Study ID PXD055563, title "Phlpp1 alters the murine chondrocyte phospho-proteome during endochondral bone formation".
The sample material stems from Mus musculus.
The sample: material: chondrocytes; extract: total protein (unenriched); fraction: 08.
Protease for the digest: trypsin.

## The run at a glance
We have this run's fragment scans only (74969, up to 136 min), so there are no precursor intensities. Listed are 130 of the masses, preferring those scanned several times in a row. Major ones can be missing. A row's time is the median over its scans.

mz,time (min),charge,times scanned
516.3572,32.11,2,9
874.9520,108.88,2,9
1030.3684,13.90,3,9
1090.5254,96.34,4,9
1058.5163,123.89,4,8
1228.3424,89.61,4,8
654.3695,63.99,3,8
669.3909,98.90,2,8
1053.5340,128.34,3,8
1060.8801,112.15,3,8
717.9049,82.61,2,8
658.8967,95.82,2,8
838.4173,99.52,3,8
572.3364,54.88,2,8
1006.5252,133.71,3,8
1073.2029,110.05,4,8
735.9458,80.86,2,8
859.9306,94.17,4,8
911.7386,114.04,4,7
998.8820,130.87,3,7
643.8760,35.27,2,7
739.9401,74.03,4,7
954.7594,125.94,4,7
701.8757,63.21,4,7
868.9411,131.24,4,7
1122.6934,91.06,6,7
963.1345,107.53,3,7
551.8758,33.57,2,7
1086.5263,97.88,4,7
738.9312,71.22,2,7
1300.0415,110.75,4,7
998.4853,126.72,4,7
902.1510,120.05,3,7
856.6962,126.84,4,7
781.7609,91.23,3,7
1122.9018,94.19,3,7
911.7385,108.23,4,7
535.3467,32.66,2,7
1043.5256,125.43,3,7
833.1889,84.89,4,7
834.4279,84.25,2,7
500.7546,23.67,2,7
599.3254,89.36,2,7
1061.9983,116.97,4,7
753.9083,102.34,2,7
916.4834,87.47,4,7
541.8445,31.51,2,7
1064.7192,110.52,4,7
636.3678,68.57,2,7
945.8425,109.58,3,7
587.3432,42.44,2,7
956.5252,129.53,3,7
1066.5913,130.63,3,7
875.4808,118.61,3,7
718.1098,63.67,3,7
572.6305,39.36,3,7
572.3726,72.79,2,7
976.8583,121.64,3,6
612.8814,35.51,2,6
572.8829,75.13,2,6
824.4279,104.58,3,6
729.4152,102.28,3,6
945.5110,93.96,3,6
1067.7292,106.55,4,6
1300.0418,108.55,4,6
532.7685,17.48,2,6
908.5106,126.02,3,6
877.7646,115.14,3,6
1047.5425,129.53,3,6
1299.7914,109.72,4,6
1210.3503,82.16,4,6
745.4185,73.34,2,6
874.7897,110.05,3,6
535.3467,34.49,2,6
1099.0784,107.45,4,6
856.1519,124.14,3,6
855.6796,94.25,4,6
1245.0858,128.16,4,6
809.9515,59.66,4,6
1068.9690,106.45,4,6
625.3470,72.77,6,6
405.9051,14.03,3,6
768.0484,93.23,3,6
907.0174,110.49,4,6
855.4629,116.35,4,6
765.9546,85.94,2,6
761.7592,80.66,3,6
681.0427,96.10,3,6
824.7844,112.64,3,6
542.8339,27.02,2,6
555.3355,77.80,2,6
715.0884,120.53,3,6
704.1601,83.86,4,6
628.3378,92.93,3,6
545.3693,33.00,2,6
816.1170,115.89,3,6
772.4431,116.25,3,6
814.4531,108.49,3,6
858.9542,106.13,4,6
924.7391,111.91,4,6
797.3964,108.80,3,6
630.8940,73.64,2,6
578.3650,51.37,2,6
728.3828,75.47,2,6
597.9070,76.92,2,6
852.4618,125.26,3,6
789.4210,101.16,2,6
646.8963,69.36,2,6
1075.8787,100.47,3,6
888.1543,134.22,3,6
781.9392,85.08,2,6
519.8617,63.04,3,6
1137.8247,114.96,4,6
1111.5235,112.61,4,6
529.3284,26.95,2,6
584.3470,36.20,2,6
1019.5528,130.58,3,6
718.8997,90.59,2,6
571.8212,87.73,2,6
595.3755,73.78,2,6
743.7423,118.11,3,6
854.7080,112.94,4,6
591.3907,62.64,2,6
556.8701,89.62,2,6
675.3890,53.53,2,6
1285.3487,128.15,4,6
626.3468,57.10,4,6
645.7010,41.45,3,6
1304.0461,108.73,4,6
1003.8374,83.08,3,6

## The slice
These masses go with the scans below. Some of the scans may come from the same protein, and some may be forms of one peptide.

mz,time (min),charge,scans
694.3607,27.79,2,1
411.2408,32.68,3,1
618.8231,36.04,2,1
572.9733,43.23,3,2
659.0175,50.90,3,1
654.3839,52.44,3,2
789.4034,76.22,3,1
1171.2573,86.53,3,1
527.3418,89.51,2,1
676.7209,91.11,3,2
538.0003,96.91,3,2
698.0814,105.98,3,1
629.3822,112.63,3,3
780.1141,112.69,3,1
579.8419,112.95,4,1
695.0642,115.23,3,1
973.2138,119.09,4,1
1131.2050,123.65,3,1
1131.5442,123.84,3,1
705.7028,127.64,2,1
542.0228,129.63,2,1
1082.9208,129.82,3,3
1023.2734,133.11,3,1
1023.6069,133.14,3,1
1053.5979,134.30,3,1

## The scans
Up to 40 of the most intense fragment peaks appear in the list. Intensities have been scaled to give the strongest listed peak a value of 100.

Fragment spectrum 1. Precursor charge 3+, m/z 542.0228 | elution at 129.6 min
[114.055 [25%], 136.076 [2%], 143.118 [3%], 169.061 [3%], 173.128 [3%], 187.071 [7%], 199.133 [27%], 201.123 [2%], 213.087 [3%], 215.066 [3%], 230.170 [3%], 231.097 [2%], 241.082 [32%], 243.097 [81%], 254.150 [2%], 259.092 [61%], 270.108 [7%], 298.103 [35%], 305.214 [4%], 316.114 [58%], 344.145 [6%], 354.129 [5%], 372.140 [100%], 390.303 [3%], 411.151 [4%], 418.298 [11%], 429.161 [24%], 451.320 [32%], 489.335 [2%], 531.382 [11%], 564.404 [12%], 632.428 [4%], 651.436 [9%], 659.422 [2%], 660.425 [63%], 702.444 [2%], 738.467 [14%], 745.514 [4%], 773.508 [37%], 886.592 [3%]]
Ion assignments: 305.214 is tag ion | 390.303 is a1 | 418.298 is b1 | 451.320 is y1 | 531.382 is b2 | 564.404 is y2 | 632.428 is a3 | 651.436 is y3 | 660.425 is b3 | 738.467 is y4 | 745.514 is a4 | 773.508 is b4 | 886.592 is b5
Proposed sequence: [+304.2071]-ILEIISSLK[+304.2071] 99%
From: Beta-hexosaminidase subunit beta (Hexb, P20060)

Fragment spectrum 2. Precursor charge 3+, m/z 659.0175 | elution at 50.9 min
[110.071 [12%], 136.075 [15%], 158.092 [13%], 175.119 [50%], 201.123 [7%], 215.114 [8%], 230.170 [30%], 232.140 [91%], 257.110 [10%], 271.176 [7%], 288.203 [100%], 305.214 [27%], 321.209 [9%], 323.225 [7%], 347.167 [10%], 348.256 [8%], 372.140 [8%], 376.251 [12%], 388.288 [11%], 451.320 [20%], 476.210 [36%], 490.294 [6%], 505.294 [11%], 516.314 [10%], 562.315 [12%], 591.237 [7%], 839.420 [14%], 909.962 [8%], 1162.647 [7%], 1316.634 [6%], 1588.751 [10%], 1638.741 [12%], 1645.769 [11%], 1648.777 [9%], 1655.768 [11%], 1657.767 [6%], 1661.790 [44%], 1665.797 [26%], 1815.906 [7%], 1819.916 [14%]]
Ion assignments: 136.075 is immonium Y | 158.092 is y1-NH3 | 175.119 is y1 | 215.114 is y2-NH3 | 232.140 is y2 | 305.214 is tag ion | 347.167 is y3 | 348.256 is a1 | 376.251 is b1 | 476.210 is y4 | 505.294 is b2 | 562.315 is b3 | 591.237 is y5 | 839.420 is b5
Proposed sequence: [+304.2071]-AEGYNLK[+304.2071]DEDGR 99%
From: Serine/threonine-protein phosphatase 2A 55 kDa regulatory subunit B delta isoform (Ppp2r2d, Q925E7)

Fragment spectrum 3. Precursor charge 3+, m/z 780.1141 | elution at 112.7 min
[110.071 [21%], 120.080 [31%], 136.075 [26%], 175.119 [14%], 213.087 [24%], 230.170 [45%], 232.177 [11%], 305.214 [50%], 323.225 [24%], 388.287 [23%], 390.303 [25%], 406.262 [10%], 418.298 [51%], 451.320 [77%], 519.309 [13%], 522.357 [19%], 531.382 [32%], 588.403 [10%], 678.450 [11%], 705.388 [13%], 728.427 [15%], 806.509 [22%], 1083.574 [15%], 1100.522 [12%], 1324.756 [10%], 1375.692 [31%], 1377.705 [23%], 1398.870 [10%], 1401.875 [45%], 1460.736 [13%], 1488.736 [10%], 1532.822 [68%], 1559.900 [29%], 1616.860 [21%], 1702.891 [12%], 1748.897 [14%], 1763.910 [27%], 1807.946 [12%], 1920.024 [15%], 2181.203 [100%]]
Ion assignments: 120.080 is immonium F | 136.075 is immonium Y | 305.214 is tag ion | 390.303 is a1 | 418.298 is b1 | 451.320 is y1 | 522.357 is y2 | 531.382 is b2 | 678.450 is b3 | 806.509 is b4 | 1532.822 is y11 | 1616.860 is b11 | 1807.946 is y13
Proposed sequence: [+304.2071]-ILFQPQTAVYESLAK[+304.2071] with a sodium ion in place of a proton (+21.982 Da) (unlocalised) 90%
From: SEC24 homolog D, COPII coat complex component (Sec24d, Q6NXL1)

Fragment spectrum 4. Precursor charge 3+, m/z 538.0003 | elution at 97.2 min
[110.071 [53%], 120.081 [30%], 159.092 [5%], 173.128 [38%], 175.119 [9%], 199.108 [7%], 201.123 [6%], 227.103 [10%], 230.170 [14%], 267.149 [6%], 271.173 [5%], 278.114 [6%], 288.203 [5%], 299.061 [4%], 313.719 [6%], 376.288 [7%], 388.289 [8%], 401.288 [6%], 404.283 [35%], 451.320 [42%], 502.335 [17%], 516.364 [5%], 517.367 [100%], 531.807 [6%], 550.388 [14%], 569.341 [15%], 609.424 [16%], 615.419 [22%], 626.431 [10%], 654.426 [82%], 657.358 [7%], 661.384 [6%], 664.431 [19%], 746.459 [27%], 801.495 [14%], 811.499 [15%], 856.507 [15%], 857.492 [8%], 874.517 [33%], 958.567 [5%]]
Ion assignments: 110.071 is immonium H | 120.081 is immonium F | 376.288 is a1 | 404.283 is b1 | 451.320 is y1 | 517.367 is b2 | 531.807 is b6 2+ | 550.388 is y2 | 626.431 is a3 | 654.426 is b3 | 664.431 is y3 | 801.495 is b4 | 811.499 is y4 | 958.567 is y5
Proposed sequence: [+304.2071]-VLHFFNVK[+304.2071] 99%
From: SEC24 homolog D, COPII coat complex component (Sec24d, Q6NXL1)

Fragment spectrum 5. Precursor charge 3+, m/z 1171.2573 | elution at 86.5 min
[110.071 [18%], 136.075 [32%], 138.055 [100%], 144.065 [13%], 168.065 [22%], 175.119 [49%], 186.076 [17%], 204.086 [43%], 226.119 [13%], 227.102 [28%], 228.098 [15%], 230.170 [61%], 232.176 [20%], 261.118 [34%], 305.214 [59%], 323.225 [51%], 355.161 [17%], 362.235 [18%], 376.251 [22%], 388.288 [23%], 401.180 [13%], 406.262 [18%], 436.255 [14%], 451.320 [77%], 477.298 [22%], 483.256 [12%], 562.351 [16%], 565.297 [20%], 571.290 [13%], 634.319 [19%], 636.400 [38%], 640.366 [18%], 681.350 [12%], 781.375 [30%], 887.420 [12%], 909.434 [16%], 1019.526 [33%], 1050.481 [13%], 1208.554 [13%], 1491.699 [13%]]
Ion assignments: 136.075 is immonium Y | 305.214 is tag ion | 355.161 is internal PEQ | 406.262 is b1 | 451.320 is y1 | 477.298 is b2 | 562.351 is y2-NH3 | 636.400 is y3 | 640.366 is b3 | 887.420 is b5 | 1050.481 is b6 | 1208.554 is b8
Proposed sequence: [+304.2071]-TAYSC[+57.0215]YGTVSSLN[+0.9840]GEPEQGVAVEAVGQK[+304.2071] at M+1 85%
From: BOS complex subunit NOMO1 (Nomo1, Q6GQT9)

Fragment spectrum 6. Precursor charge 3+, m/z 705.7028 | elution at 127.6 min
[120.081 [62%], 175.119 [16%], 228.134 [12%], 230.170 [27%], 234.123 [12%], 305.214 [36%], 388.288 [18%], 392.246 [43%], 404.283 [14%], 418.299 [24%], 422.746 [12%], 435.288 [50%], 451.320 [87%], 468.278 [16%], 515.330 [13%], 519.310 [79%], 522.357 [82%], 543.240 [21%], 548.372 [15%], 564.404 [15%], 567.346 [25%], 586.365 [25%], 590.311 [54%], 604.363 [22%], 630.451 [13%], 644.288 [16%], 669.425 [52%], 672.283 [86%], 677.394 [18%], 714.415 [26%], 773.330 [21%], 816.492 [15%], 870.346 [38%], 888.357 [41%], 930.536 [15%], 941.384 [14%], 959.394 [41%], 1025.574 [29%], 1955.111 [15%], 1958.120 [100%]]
Ion assignments: 120.081 is immonium F | 228.134 is internal IN | 305.214 is tag ion | 392.246 is b1 | 451.320 is y1 | 522.357 is y2 | 543.240 is b2 | 644.288 is a3 | 669.425 is y3 | 672.283 is b3 | 773.330 is b4 | 816.492 is y4 | 870.346 is b5-H2O | 888.357 is b5 | 930.536 is y5 | 941.384 is b6-H2O | 959.394 is b6
Proposed sequence: [+304.2071]-SC[+47.9847]ETDALINFFAK[+304.2071] 90%
From: SEC24 homolog D, COPII coat complex component (Sec24d, Q6NXL1)

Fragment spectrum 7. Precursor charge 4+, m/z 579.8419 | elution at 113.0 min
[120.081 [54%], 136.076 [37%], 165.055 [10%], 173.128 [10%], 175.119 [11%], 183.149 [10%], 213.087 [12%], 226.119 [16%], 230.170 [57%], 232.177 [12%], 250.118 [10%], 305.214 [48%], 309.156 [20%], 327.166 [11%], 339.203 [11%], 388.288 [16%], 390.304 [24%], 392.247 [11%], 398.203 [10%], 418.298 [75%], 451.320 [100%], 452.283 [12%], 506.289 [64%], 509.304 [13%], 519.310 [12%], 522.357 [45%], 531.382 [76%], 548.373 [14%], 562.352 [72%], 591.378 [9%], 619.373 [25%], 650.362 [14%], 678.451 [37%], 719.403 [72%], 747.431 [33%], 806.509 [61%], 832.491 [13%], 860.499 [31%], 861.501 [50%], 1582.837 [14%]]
Compared with scan 3, this peptide measures about 21.98 Da lighter. Shared peaks include that scan's b1, b2, b3, b4, y1 and y2.
Ion assignments: 120.081 is immonium F | 136.076 is immonium Y | 226.119 is internal QP | 305.214 is tag ion | 309.156 is internal PQT-H2O | 327.166 is internal PQT | 390.304 is a1 | 398.203 is internal PQTA | 418.298 is b1 | 451.320 is y1 | 522.357 is y2 | 531.382 is b2 | 678.451 is b3 | 806.509 is b4
Proposed sequence: [+304.2071]-ILFQPQTAVYESLAK[+304.2071] 90%
From: SEC24 homolog D, COPII coat complex component (Sec24d, Q6NXL1)

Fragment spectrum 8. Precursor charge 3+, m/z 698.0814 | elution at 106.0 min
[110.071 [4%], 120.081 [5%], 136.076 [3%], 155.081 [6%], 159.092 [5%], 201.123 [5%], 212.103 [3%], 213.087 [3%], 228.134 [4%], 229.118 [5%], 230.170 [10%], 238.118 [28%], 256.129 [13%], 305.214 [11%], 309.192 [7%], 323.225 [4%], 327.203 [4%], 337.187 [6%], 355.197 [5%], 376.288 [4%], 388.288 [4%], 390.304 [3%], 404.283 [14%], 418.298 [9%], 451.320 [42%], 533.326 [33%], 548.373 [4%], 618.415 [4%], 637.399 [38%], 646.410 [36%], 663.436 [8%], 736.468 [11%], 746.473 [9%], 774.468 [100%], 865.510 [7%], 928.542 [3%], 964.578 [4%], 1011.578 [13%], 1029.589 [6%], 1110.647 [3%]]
Ion assignments: 155.081 is internal PG | 159.092 is immonium W | 201.123 is internal TV | 229.118 is internal VE | 238.118 is internal PGT-H2O | 256.129 is internal PGT | 305.214 is tag ion | 355.197 is internal PGTV | 376.288 is a1 | 404.283 is b1 | 451.320 is y1 | 533.326 is b2 | 618.415 is a3 | 637.399 is y2 | 646.410 is b3 | 736.468 is y3 | 746.473 is a4 | 774.468 is b4 | 865.510 is y4 | 928.542 is b6 | 964.578 is y5 | 1011.578 is b7-H2O | 1029.589 is b7 | 1110.647 is b8-H2O
Proposed sequence: [+304.2071]-VELQPGTVVEVWK[+304.2071] 99%
From: Beta-hexosaminidase subunit beta (Hexb, P20060)

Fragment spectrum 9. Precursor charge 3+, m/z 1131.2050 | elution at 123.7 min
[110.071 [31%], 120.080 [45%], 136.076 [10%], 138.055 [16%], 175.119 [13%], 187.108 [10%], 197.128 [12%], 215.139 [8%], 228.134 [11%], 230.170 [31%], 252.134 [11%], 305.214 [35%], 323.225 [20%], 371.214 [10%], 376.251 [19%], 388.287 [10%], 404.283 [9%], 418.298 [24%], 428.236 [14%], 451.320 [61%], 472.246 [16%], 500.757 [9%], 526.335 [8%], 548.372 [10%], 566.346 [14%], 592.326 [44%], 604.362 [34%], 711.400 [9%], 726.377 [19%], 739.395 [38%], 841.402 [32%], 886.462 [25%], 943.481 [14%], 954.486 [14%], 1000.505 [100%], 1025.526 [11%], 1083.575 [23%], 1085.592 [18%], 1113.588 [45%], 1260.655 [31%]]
Ion assignments: 120.080 is immonium F | 228.134 is internal GGI | 305.214 is tag ion | 376.251 is b1 | 451.320 is y1 | 566.346 is y2 | 592.326 is b3 | 711.400 is a4 | 726.377 is y3 | 739.395 is b4 | 841.402 is y4 | 886.462 is b5 | 943.481 is b6 | 954.486 is y5 | 1000.505 is b7 | 1025.526 is y6 | 1085.592 is a8 | 1113.588 is b8 | 1260.655 is b9
Proposed sequence: [+304.2071]-ATDFFGGIFMNNTTDVEMAAIDC[+57.0215]DK[+304.2071] 99%
From: SEC24 homolog D, COPII coat complex component (Sec24d, Q6NXL1)

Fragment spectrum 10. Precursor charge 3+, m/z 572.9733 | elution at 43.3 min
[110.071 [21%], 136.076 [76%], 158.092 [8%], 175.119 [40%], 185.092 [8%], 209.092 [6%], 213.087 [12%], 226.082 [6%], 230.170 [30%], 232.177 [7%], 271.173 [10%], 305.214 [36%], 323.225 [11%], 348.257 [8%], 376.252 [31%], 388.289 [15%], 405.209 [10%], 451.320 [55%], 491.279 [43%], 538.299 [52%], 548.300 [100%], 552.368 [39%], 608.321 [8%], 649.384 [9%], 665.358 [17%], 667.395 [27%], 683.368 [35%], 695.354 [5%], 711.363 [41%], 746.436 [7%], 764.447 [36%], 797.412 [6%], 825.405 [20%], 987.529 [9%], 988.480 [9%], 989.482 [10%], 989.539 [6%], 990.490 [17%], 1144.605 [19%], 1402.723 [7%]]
Ion assignments: 136.076 is immonium Y | 185.092 is internal PD-CO | 213.087 is internal PD | 305.214 is tag ion | 348.257 is a1 | 376.252 is b1 | 451.320 is y1 | 491.279 is b2 | 548.300 is b3 | 552.368 is y2 | 649.384 is y3-H2O | 667.395 is y3 | 683.368 is a4 | 711.363 is b4 | 746.436 is y4-H2O | 764.447 is y4 | 797.412 is a5 | 825.405 is b5
Proposed sequence: [+304.2071]-ADGYNQPDTK[+304.2071] 99%
From: Heterogeneous nuclear ribonucleoprotein Q (Syncrip, Q7TMK9)

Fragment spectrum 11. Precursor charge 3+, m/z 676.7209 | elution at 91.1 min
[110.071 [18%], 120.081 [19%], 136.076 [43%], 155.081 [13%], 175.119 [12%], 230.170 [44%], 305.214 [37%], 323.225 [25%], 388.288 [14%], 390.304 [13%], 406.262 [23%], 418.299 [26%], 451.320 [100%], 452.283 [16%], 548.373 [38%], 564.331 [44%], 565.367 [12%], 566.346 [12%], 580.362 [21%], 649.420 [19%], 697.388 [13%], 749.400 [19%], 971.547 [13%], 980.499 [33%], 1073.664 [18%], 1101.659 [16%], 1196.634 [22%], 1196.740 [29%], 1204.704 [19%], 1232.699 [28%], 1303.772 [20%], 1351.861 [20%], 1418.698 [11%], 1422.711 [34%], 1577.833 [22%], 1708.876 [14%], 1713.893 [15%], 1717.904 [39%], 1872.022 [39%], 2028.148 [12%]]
Ion assignments: 305.214 is tag ion | 390.304 is a1 | 418.299 is b1 | 451.320 is y1 | 566.346 is y2 | 697.388 is y3 | 971.547 is b6-NH3 | 1073.664 is a7 | 1101.659 is b7 | 1204.704 is a8 | 1232.699 is b8 | 1577.833 is b11 | 2028.148 is prec
Proposed sequence: [+304.2071]-LIRDEGLMVMDK[+304.2071] 99%
From: Aspartyl/asparaginyl beta-hydroxylase (Asph, Q8BSY0)

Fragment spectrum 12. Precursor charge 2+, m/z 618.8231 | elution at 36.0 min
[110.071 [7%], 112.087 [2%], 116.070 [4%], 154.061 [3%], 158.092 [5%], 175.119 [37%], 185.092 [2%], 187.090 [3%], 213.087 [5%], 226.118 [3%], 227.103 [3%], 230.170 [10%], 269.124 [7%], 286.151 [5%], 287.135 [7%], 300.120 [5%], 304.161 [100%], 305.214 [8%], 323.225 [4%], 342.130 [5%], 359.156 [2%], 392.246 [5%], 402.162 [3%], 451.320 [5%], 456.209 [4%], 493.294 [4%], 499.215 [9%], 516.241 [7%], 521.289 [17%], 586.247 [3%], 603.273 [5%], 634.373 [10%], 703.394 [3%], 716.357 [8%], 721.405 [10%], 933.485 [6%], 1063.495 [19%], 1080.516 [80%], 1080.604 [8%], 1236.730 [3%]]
Ion assignments: 112.087 is immonium R-NH3 | 158.092 is y1-NH3 | 175.119 is y1 | 185.092 is internal SP | 213.087 is internal PD | 286.151 is y2-H2O | 287.135 is y2-NH3 | 300.120 is internal SPD | 304.161 is y2 | 305.214 is tag ion | 342.130 is internal PDE | 392.246 is b1 | 402.162 is y3-NH3 | 493.294 is a2 | 499.215 is y4-NH3 | 516.241 is y4 | 521.289 is b2 | 586.247 is y5-NH3 | 603.273 is y5 | 634.373 is b3 | 703.394 is b4-H2O | 716.357 is y6 | 721.405 is b4 | 933.485 is b6
Proposed sequence: [+304.2071]-SEISPDER 99%
From: SEC24 homolog D, COPII coat complex component (Sec24d, Q6NXL1)

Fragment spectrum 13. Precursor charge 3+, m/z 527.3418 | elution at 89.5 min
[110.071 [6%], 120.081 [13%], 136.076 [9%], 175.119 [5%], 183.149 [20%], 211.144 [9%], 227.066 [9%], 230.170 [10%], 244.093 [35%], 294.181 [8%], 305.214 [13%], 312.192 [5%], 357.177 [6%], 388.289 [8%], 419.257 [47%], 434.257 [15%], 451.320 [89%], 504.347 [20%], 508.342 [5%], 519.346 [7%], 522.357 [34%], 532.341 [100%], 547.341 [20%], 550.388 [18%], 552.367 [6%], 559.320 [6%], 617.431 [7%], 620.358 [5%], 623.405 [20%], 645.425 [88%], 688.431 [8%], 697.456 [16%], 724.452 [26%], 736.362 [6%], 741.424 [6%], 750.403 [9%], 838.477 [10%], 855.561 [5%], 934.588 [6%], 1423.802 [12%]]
Ion assignments: 183.149 is internal LP-CO | 211.144 is internal LP | 294.181 is internal PIT-H2O | 305.214 is tag ion | 312.192 is internal PIT | 419.257 is b1 | 451.320 is y1 | 504.347 is a2 | 522.357 is y2 | 532.341 is b2 | 617.431 is a3 | 623.405 is y3 | 645.425 is b3 | 724.452 is y4 | 855.561 is b5 | 934.588 is y6
Proposed sequence: [+304.2071]-NILPITTAK[+304.2071] at M+1 99%
From: Terminal uridylyltransferase 4 (Tut4, B2RX14) (or a close relative)

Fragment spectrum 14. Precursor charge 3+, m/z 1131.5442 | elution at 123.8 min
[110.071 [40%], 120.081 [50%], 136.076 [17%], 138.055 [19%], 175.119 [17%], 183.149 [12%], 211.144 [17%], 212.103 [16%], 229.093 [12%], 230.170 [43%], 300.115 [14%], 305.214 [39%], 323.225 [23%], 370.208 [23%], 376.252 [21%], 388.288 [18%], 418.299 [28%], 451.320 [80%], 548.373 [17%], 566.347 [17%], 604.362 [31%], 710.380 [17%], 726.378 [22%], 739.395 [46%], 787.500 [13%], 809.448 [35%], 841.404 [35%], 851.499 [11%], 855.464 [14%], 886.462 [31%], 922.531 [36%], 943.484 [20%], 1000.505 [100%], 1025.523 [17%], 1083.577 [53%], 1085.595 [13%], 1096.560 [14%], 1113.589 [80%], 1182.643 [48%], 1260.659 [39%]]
Ion assignments: 120.081 is immonium F | 229.093 is internal NN | 305.214 is tag ion | 376.252 is b1 | 451.320 is y1 | 566.347 is y2 | 726.378 is y3 | 739.395 is b4 | 841.404 is y4 | 886.462 is b5 | 943.484 is b6 | 1000.505 is b7 | 1025.523 is y6 | 1085.595 is a8 | 1096.560 is y7 | 1113.589 is b8 | 1260.659 is b9
Proposed sequence: [+304.2071]-ATDFFGGIFMNNTTDVEMAAIDC[+57.0215]DK[+304.2071] at M+1 98%
From: SEC24 homolog D, COPII coat complex component (Sec24d, Q6NXL1)

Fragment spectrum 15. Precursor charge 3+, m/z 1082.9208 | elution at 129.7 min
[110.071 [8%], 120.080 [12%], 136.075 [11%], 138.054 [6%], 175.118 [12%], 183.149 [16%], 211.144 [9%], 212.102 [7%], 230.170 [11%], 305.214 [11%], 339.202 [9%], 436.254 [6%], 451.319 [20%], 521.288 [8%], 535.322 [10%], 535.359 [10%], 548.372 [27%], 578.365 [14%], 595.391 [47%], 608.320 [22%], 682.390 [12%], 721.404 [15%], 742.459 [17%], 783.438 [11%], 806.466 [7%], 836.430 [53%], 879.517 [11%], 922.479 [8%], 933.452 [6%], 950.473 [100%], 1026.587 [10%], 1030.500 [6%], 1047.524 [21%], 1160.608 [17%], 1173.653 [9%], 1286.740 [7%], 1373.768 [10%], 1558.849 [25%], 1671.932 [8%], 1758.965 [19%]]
Ion assignments: 110.071 is immonium H | 120.080 is immonium F | 175.118 is y1 | 183.149 is internal PI-CO | 211.144 is internal PI | 212.102 is internal NP | 305.214 is tag ion | 339.202 is internal PIQ | 521.288 is b2 | 578.365 is y5-NH3 | 595.391 is y5 | 608.320 is b3 | 721.404 is b4 | 742.459 is y6 | 836.430 is b5 | 879.517 is y7 | 922.479 is a6 | 933.452 is b6-NH3 | 950.473 is b6 | 1026.587 is y8 | 1030.500 is b7-NH3 | 1047.524 is b7 | 1160.608 is b8 | 1173.653 is y9 | 1286.740 is y10 | 1373.768 is y11 | 1558.849 is y13 | 1671.932 is y14 | 1758.965 is y15
Proposed sequence: [+304.2071]-SESLDNPIQTVSLGQSLFFHFPPLLR 99%
From: BOS complex subunit NOMO1 (Nomo1, Q6GQT9)

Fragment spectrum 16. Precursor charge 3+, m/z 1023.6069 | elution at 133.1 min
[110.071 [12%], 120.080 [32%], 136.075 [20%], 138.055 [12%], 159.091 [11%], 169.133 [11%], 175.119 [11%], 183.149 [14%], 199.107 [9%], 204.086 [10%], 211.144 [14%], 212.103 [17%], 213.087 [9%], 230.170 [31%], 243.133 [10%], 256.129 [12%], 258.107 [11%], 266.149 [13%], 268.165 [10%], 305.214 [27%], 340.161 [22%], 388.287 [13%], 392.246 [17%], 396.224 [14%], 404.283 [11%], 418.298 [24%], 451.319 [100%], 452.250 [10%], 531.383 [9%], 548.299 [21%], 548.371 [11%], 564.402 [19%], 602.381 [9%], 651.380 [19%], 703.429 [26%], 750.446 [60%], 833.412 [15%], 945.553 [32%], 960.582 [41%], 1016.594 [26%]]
Ion assignments: 159.091 is immonium W | 268.165 is internal PLG | 305.214 is tag ion | 340.161 is internal PNQ | 392.246 is b1 | 396.224 is internal PLGQ | 451.319 is y1 | 564.402 is y2 | 602.381 is b3 | 703.429 is b4 | 945.553 is b6 | 1016.594 is b7
Proposed sequence: [+304.2071]-SPLTLEAPNQVPLGQLWLELLK[+304.2071] at M+1 90%
From: Terminal uridylyltransferase 4 (Tut4, B2RX14)

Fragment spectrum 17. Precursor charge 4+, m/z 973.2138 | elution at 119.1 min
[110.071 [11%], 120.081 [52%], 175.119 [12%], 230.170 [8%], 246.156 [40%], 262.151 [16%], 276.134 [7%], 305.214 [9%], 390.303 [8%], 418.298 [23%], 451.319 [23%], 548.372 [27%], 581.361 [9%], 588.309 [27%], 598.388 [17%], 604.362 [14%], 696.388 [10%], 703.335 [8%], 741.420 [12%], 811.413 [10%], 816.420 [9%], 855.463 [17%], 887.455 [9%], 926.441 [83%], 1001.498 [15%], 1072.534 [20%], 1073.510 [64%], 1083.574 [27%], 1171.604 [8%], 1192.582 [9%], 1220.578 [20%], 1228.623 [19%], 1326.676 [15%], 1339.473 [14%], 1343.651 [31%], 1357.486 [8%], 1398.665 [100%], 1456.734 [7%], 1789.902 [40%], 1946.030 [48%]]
Ion assignments: 110.071 is immonium H | 120.081 is immonium F | 305.214 is tag ion | 451.319 is y1 | 581.361 is y2-NH3 | 598.388 is y2 | 1339.473 is b12-H2O | 1357.486 is b12
Proposed sequence: HDSEQDNSDNNTIFVQGLGENVTIESVADYFK[+304.2071] 60%
From: RNA-binding protein FUS (Fus, P56959), if the peptide is right

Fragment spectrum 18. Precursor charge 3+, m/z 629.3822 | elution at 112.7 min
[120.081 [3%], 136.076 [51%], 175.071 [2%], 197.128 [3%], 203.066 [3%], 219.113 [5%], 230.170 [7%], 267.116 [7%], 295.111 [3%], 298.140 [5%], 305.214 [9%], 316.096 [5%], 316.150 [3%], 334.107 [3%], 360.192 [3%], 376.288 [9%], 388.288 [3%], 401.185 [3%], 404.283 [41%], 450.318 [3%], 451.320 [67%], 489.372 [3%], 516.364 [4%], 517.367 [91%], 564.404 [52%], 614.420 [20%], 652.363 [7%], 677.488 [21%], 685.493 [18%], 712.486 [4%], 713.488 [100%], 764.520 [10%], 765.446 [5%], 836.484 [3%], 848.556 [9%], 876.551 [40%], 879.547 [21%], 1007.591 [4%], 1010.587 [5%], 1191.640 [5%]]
Ion assignments: 136.076 is immonium Y | 175.071 is internal N[+0.9840]S-CO | 197.128 is internal PV | 203.066 is internal N[+0.9840]S | 267.116 is internal YM-CO | 295.111 is internal YM | 298.140 is internal N[+0.9840]SL-H2O | 305.214 is tag ion | 316.096 is internal MN[+0.9840]S-H2O | 316.150 is internal N[+0.9840]SL | 334.107 is internal MN[+0.9840]S | 360.192 is internal PVY | 376.288 is a1 | 404.283 is b1 | 451.320 is y1 | 489.372 is a2 | 517.367 is b2 | 564.404 is y2 | 614.420 is b3 | 677.488 is y3 | 685.493 is a4 | 713.488 is b4 | 764.520 is y4 | 848.556 is a5 | 876.551 is b5 | 879.547 is y5 | 1007.591 is b6 | 1010.587 is y6 | 1191.640 is b8-H2O
Proposed sequence: [+304.2071]-VLPVYMN[+0.9840]SLLK[+304.2071] 99%
From: SEC24 homolog D, COPII coat complex component (Sec24d, Q6NXL1)

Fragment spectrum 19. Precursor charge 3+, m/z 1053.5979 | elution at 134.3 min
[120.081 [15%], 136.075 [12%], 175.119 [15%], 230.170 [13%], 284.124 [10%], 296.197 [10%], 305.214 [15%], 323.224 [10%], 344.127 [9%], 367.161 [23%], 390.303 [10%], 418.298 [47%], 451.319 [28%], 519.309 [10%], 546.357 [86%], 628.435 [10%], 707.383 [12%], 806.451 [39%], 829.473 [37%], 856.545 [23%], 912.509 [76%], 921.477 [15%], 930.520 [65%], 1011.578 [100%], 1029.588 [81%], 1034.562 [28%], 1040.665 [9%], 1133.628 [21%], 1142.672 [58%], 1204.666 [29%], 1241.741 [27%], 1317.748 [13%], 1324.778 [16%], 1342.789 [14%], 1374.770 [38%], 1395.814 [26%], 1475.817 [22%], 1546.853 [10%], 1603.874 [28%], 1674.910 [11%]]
Ion assignments: 120.081 is immonium F | 175.119 is y1 | 284.124 is internal PGE | 305.214 is tag ion | 390.303 is a1 | 418.298 is b1 | 546.357 is b2 | 707.383 is y6 | 806.451 is y7 | 829.473 is b5 | 912.509 is b6-H2O | 921.477 is y8 | 930.520 is b6 | 1011.578 is b7-H2O | 1029.588 is b7 | 1034.562 is y9 | 1133.628 is y10 | 1142.672 is b8 | 1204.666 is y11 | 1241.741 is b9 | 1317.748 is y12 | 1324.778 is b10-H2O | 1342.789 is b10 | 1374.770 is y13 | 1395.814 is b11-H2O | 1475.817 is y14 | 1546.853 is y15 | 1603.874 is y16 | 1674.910 is y17
Proposed sequence: [+304.2071]-IQPGETVLVTAAAGATGLAVIDVATNVFR 99%
From: Quinone oxidoreductase-like protein 2 (Cryzl2, Q3UNZ8)

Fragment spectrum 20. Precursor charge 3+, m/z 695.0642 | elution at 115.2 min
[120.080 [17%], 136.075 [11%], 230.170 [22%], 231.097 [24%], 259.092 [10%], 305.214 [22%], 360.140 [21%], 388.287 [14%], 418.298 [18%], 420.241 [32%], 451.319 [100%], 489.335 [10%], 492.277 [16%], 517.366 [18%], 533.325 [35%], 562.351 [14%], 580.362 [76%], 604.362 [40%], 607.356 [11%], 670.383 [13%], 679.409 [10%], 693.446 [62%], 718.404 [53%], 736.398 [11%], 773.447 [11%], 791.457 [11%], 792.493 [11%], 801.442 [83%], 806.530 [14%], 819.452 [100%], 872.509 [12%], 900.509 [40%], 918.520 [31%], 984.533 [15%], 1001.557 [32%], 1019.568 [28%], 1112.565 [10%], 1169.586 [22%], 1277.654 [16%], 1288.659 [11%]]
Ion assignments: 231.097 is internal TE | 259.092 is internal EE | 305.214 is tag ion | 360.140 is internal TEE | 420.241 is b1 | 451.319 is y1 | 533.325 is b2 | 562.351 is y2-H2O | 580.362 is y2 | 604.362 is b3 | 693.446 is y3 | 718.404 is b4 | 791.457 is a5 | 801.442 is b5-H2O | 806.530 is y4 | 819.452 is b5 | 900.509 is b6-H2O | 918.520 is b6 | 1001.557 is b7-H2O | 1019.568 is b7 | 1277.654 is b9
Proposed sequence: [+304.2071]-N[+0.9840]LANTVTEEILEK[+304.2071] 99%
From: Heterogeneous nuclear ribonucleoprotein Q (Syncrip, Q7TMK9)

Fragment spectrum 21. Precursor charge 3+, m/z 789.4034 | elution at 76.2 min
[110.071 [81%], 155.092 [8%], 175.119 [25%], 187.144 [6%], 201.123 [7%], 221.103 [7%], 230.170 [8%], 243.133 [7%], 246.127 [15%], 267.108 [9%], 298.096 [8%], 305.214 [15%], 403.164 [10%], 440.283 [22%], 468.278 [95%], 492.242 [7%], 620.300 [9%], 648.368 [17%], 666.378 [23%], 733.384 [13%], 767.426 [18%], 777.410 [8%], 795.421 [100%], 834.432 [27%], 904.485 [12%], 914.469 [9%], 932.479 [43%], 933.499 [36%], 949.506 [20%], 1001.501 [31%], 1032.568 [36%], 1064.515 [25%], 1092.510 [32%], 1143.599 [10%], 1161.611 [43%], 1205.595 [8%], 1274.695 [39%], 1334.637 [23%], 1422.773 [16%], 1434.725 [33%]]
Ion assignments: 110.071 is immonium H | 175.119 is y1 | 201.123 is internal VT | 243.133 is internal IE | 267.108 is internal EH | 298.096 is internal HC[+57.0215] | 305.214 is tag ion | 403.164 is internal C[+57.0215]IE | 440.283 is a1 | 468.278 is b1 | 492.242 is y4 | 620.300 is y5 | 648.368 is b3-H2O | 666.378 is b3 | 733.384 is y6 | 767.426 is a4 | 777.410 is b4-H2O | 795.421 is b4 | 834.432 is y7 | 904.485 is a5 | 914.469 is b5-H2O | 932.479 is b5 | 933.499 is y8 | 1032.568 is y9 | 1064.515 is a6 | 1092.510 is b6 | 1143.599 is y10-H2O | 1161.611 is y10 | 1205.595 is b7 | 1274.695 is y11 | 1334.637 is b8 | 1434.725 is y12
Proposed sequence: [+304.2071]-YPTEHC[+57.0215]IEVVTLQSTER 99%
From: Urokinase plasminogen activator surface receptor (Plaur, P35456)

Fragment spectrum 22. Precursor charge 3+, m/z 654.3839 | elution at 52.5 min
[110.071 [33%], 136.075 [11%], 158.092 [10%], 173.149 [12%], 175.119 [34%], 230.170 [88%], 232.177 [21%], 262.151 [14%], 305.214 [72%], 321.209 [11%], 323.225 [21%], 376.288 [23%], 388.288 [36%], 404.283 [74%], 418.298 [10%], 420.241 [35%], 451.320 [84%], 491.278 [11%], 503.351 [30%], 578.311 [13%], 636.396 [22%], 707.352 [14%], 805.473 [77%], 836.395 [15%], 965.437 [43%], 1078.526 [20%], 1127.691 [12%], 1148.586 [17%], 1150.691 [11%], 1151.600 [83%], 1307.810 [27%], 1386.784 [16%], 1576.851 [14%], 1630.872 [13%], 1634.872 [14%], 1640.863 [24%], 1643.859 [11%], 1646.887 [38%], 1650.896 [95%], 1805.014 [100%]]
Ion assignments: 305.214 is tag ion | 420.241 is b1 | 451.320 is y1 | 491.278 is b2 | 578.311 is b3 | 707.352 is b4 | 836.395 is b5 | 965.437 is b6 | 1078.526 is b7
Proposed sequence: [+304.2071]-DASEEELK[+304.2071]K[+304.2071] 99%
From: DnaJ homolog subfamily C member 21 (Dnajc21, E9Q8D0)

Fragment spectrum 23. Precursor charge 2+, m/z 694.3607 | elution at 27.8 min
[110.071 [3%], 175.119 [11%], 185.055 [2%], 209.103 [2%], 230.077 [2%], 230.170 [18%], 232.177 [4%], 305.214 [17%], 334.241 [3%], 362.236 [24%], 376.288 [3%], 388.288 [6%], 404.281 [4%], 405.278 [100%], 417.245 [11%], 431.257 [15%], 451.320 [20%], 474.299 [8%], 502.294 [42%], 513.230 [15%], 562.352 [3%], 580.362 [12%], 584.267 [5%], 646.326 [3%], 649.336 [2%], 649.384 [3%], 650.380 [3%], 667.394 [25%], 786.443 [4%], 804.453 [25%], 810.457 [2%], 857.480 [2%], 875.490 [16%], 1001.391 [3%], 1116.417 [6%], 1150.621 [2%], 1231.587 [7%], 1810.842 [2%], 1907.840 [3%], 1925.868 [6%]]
Ion assignments: 110.071 is immonium H | 305.214 is tag ion | 334.241 is a1 | 362.236 is b1 | 451.320 is y1 | 513.230 is b2 | 562.352 is y2-H2O | 580.362 is y2 | 584.267 is b3 | 649.384 is y3-H2O | 667.394 is y3 | 786.443 is y4-H2O | 804.453 is y4 | 857.480 is y5-H2O | 875.490 is y5
Proposed sequence: [+304.2071]-GC[+47.9847]AHSEK[+304.2071] 90%
From: Urokinase plasminogen activator surface receptor (Plaur, P35456)

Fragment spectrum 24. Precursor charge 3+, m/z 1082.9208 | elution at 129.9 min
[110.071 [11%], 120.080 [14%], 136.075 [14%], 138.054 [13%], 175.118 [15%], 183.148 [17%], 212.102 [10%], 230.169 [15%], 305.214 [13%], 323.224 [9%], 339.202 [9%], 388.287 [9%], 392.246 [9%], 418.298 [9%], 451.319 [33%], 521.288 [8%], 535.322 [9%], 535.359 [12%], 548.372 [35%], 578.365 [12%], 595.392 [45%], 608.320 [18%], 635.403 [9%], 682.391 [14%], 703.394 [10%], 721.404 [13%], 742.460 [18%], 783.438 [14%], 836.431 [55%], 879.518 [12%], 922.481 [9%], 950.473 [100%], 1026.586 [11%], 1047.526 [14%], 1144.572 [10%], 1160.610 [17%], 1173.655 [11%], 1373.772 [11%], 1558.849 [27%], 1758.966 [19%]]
Same precursor as scan 15 and at about the same time. Recurring here: that scan's y5, y6, y7, y8, y9, y11, y13 and y15.
Ion assignments: 110.071 is immonium H | 120.080 is immonium F | 175.118 is y1 | 212.102 is internal NP | 305.214 is tag ion | 339.202 is internal PIQ | 392.246 is b1 | 521.288 is b2 | 578.365 is y5-NH3 | 595.392 is y5 | 608.320 is b3 | 703.394 is b4-H2O | 721.404 is b4 | 742.460 is y6 | 836.431 is b5 | 879.518 is y7 | 922.481 is a6 | 950.473 is b6 | 1026.586 is y8 | 1047.526 is b7 | 1160.610 is b8 | 1173.655 is y9 | 1373.772 is y11 | 1558.849 is y13 | 1758.966 is y15
Proposed sequence: [+304.2071]-SESLDNPIQTVSLGQSLFFHFPPLLR 99%
From: BOS complex subunit NOMO1 (Nomo1, Q6GQT9)

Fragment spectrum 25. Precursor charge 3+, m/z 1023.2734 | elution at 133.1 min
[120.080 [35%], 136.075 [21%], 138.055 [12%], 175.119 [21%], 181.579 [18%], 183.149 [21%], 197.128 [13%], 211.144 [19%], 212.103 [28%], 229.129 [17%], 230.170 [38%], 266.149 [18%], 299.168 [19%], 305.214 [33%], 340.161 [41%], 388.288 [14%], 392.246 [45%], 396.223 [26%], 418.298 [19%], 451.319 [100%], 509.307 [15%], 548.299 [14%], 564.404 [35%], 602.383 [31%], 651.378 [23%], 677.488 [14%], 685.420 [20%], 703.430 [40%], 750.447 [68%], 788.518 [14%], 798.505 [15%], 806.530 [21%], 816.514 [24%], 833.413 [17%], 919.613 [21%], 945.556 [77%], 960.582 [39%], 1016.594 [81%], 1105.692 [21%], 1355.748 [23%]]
Ion assignments: 183.149 is internal PL-CO | 197.128 is internal VP | 211.144 is internal PL | 212.103 is internal PN | 305.214 is tag ion | 340.161 is internal PNQ | 392.246 is b1 | 396.223 is internal PLGQ | 451.319 is y1 | 509.307 is internal PLGQL | 564.404 is y2 | 602.383 is b3 | 677.488 is y3 | 685.420 is b4-H2O | 703.430 is b4 | 788.518 is y4-H2O | 798.505 is b5-H2O | 806.530 is y4 | 816.514 is b5 | 919.613 is y5 | 945.556 is b6 | 1016.594 is b7 | 1105.692 is y6 | 1355.748 is b10
Proposed sequence: [+304.2071]-SPLTLEAPNQVPLGQLWLELLK[+304.2071] 99%
From: Terminal uridylyltransferase 4 (Tut4, B2RX14)

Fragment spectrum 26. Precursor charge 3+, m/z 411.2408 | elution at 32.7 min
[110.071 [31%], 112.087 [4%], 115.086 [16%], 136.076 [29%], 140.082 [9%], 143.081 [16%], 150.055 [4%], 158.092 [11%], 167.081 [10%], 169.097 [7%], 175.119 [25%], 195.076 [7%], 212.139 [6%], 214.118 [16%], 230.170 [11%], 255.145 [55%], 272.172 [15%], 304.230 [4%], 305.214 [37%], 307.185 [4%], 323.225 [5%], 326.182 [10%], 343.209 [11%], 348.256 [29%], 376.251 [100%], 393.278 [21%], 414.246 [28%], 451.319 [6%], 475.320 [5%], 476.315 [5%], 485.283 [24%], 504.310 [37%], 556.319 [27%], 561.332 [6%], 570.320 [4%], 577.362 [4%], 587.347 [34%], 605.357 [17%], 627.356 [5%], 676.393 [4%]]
Ion assignments: 112.087 is immonium R-NH3 | 115.086 is internal AA-CO | 143.081 is internal AA | 158.092 is y1-NH3 | 169.097 is internal AP | 175.119 is y1 | 214.118 is internal AAA | 255.145 is y2-NH3 | 272.172 is y2 | 305.214 is tag ion | 326.182 is y3-NH3 | 343.209 is y3 | 348.256 is a1 | 376.251 is b1 | 414.246 is y4 | 476.315 is a2 | 485.283 is y5 | 504.310 is b2 | 556.319 is y6 | 577.362 is a3 | 587.347 is b3-H2O | 605.357 is b3 | 627.356 is y7 | 676.393 is b4
Proposed sequence: [+304.2071]-AQTAAAAAPR 99%
From: Succinate dehydrogenase [ubiquinone] iron-sulfur subunit, mitochondrial (Sdhb, Q9CQA3)

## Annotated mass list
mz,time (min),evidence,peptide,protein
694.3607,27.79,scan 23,[+304.2071]-GC[+47.9847]AHSEK[+304.2071],Plaur
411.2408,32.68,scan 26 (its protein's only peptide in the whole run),[+304.2071]-AQTAAAAAPR,Sdhb (rests on one peptide)
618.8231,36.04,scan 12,[+304.2071]-SEISPDER,Sec24d
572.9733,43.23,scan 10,[+304.2071]-ADGYNQPDTK[+304.2071],Syncrip
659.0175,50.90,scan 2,[+304.2071]-AEGYNLK[+304.2071]DEDGR,Ppp2r2d
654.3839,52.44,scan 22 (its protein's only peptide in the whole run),[+304.2071]-DASEEELK[+304.2071]K[+304.2071],Dnajc21 (rests on one peptide)
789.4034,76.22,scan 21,[+304.2071]-YPTEHC[+57.0215]IEVVTLQSTER,Plaur
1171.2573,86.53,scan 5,[+304.2071]-TAYSC[+57.0215]YGTVSSLN[+0.9840]GEPEQGVAVEAVGQK[+304.2071] at M+1,Nomo1
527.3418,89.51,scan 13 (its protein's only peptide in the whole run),[+304.2071]-NILPITTAK[+304.2071] at M+1,Tut4 (or a close relative) (rests on one peptide)
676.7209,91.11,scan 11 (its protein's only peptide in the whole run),[+304.2071]-LIRDEGLMVMDK[+304.2071],Asph (rests on one peptide)
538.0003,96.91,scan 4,[+304.2071]-VLHFFNVK[+304.2071],Sec24d
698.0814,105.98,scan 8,[+304.2071]-VELQPGTVVEVWK[+304.2071],Hexb
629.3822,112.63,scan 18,[+304.2071]-VLPVYMN[+0.9840]SLLK[+304.2071],Sec24d
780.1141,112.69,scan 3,"[+304.2071]-ILFQPQTAVYESLAK[+304.2071] plus a sodium ion in place of a proton (+21.982 Da), site not determined",Sec24d
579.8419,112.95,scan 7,[+304.2071]-ILFQPQTAVYESLAK[+304.2071],Sec24d
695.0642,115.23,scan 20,[+304.2071]-N[+0.9840]LANTVTEEILEK[+304.2071],Syncrip
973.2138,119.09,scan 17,HDSEQDNSDNNTIFVQGLGENVTIESVADYFK[+304.2071] (uncertain),"Fus, if the peptide is right"
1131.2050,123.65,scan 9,[+304.2071]-ATDFFGGIFMNNTTDVEMAAIDC[+57.0215]DK[+304.2071],Sec24d
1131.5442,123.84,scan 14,[+304.2071]-ATDFFGGIFMNNTTDVEMAAIDC[+57.0215]DK[+304.2071] at M+1,Sec24d
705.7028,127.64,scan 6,[+304.2071]-SC[+47.9847]ETDALINFFAK[+304.2071],Sec24d
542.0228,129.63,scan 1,[+304.2071]-ILEIISSLK[+304.2071],Hexb
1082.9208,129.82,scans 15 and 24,[+304.2071]-SESLDNPIQTVSLGQSLFFHFPPLLR,Nomo1
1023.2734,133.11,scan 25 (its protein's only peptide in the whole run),[+304.2071]-SPLTLEAPNQVPLGQLWLELLK[+304.2071],Tut4 (rests on one peptide)
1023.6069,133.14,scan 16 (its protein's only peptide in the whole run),[+304.2071]-SPLTLEAPNQVPLGQLWLELLK[+304.2071] at M+1,Tut4 (rests on one peptide)
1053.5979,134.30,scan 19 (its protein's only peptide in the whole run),[+304.2071]-IQPGETVLVTAAAGATGLAVIDVATNVFR,Cryzl2 (rests on one peptide)

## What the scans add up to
- Scans 1 and 8: 2 peptides of Beta-hexosaminidase subunit beta (Hexb, P20060). These scans cover residues 370-378 and 392-404 of its 536 residues.
- Scans 3, 4, 6, 7, 9, 12, 14 and 18: 6 peptides of SEC24 homolog D, COPII coat complex component (Sec24d, Q6NXL1). These scans cover residues 493-500, 609-623, 701-725, 779-791, 841-851 and 859-866 of its 1032 residues.
- Scans 5, 15 and 24: 2 peptides of BOS complex subunit NOMO1 (Nomo1, Q6GQT9). These scans cover residues 951-978 and 1072-1097 of its 1214 residues.
- Scans 10 and 20: 2 peptides of Heterogeneous nuclear ribonucleoprotein Q (Syncrip, Q7TMK9). These scans cover residues 344-356 and 567-576 of its 623 residues.
- Scans 13, 16 and 25: 2 peptides of Terminal uridylyltransferase 4 (Tut4, B2RX14). These scans cover residues 637-658 and 1063-1071 of its 1644 residues. 1 of the peptides could also come from a close relative.
- Scans 21 and 23: 2 peptides of Urokinase plasminogen activator surface receptor (Plaur, P35456). These scans cover residues 67-73 and 141-157 of its 327 residues.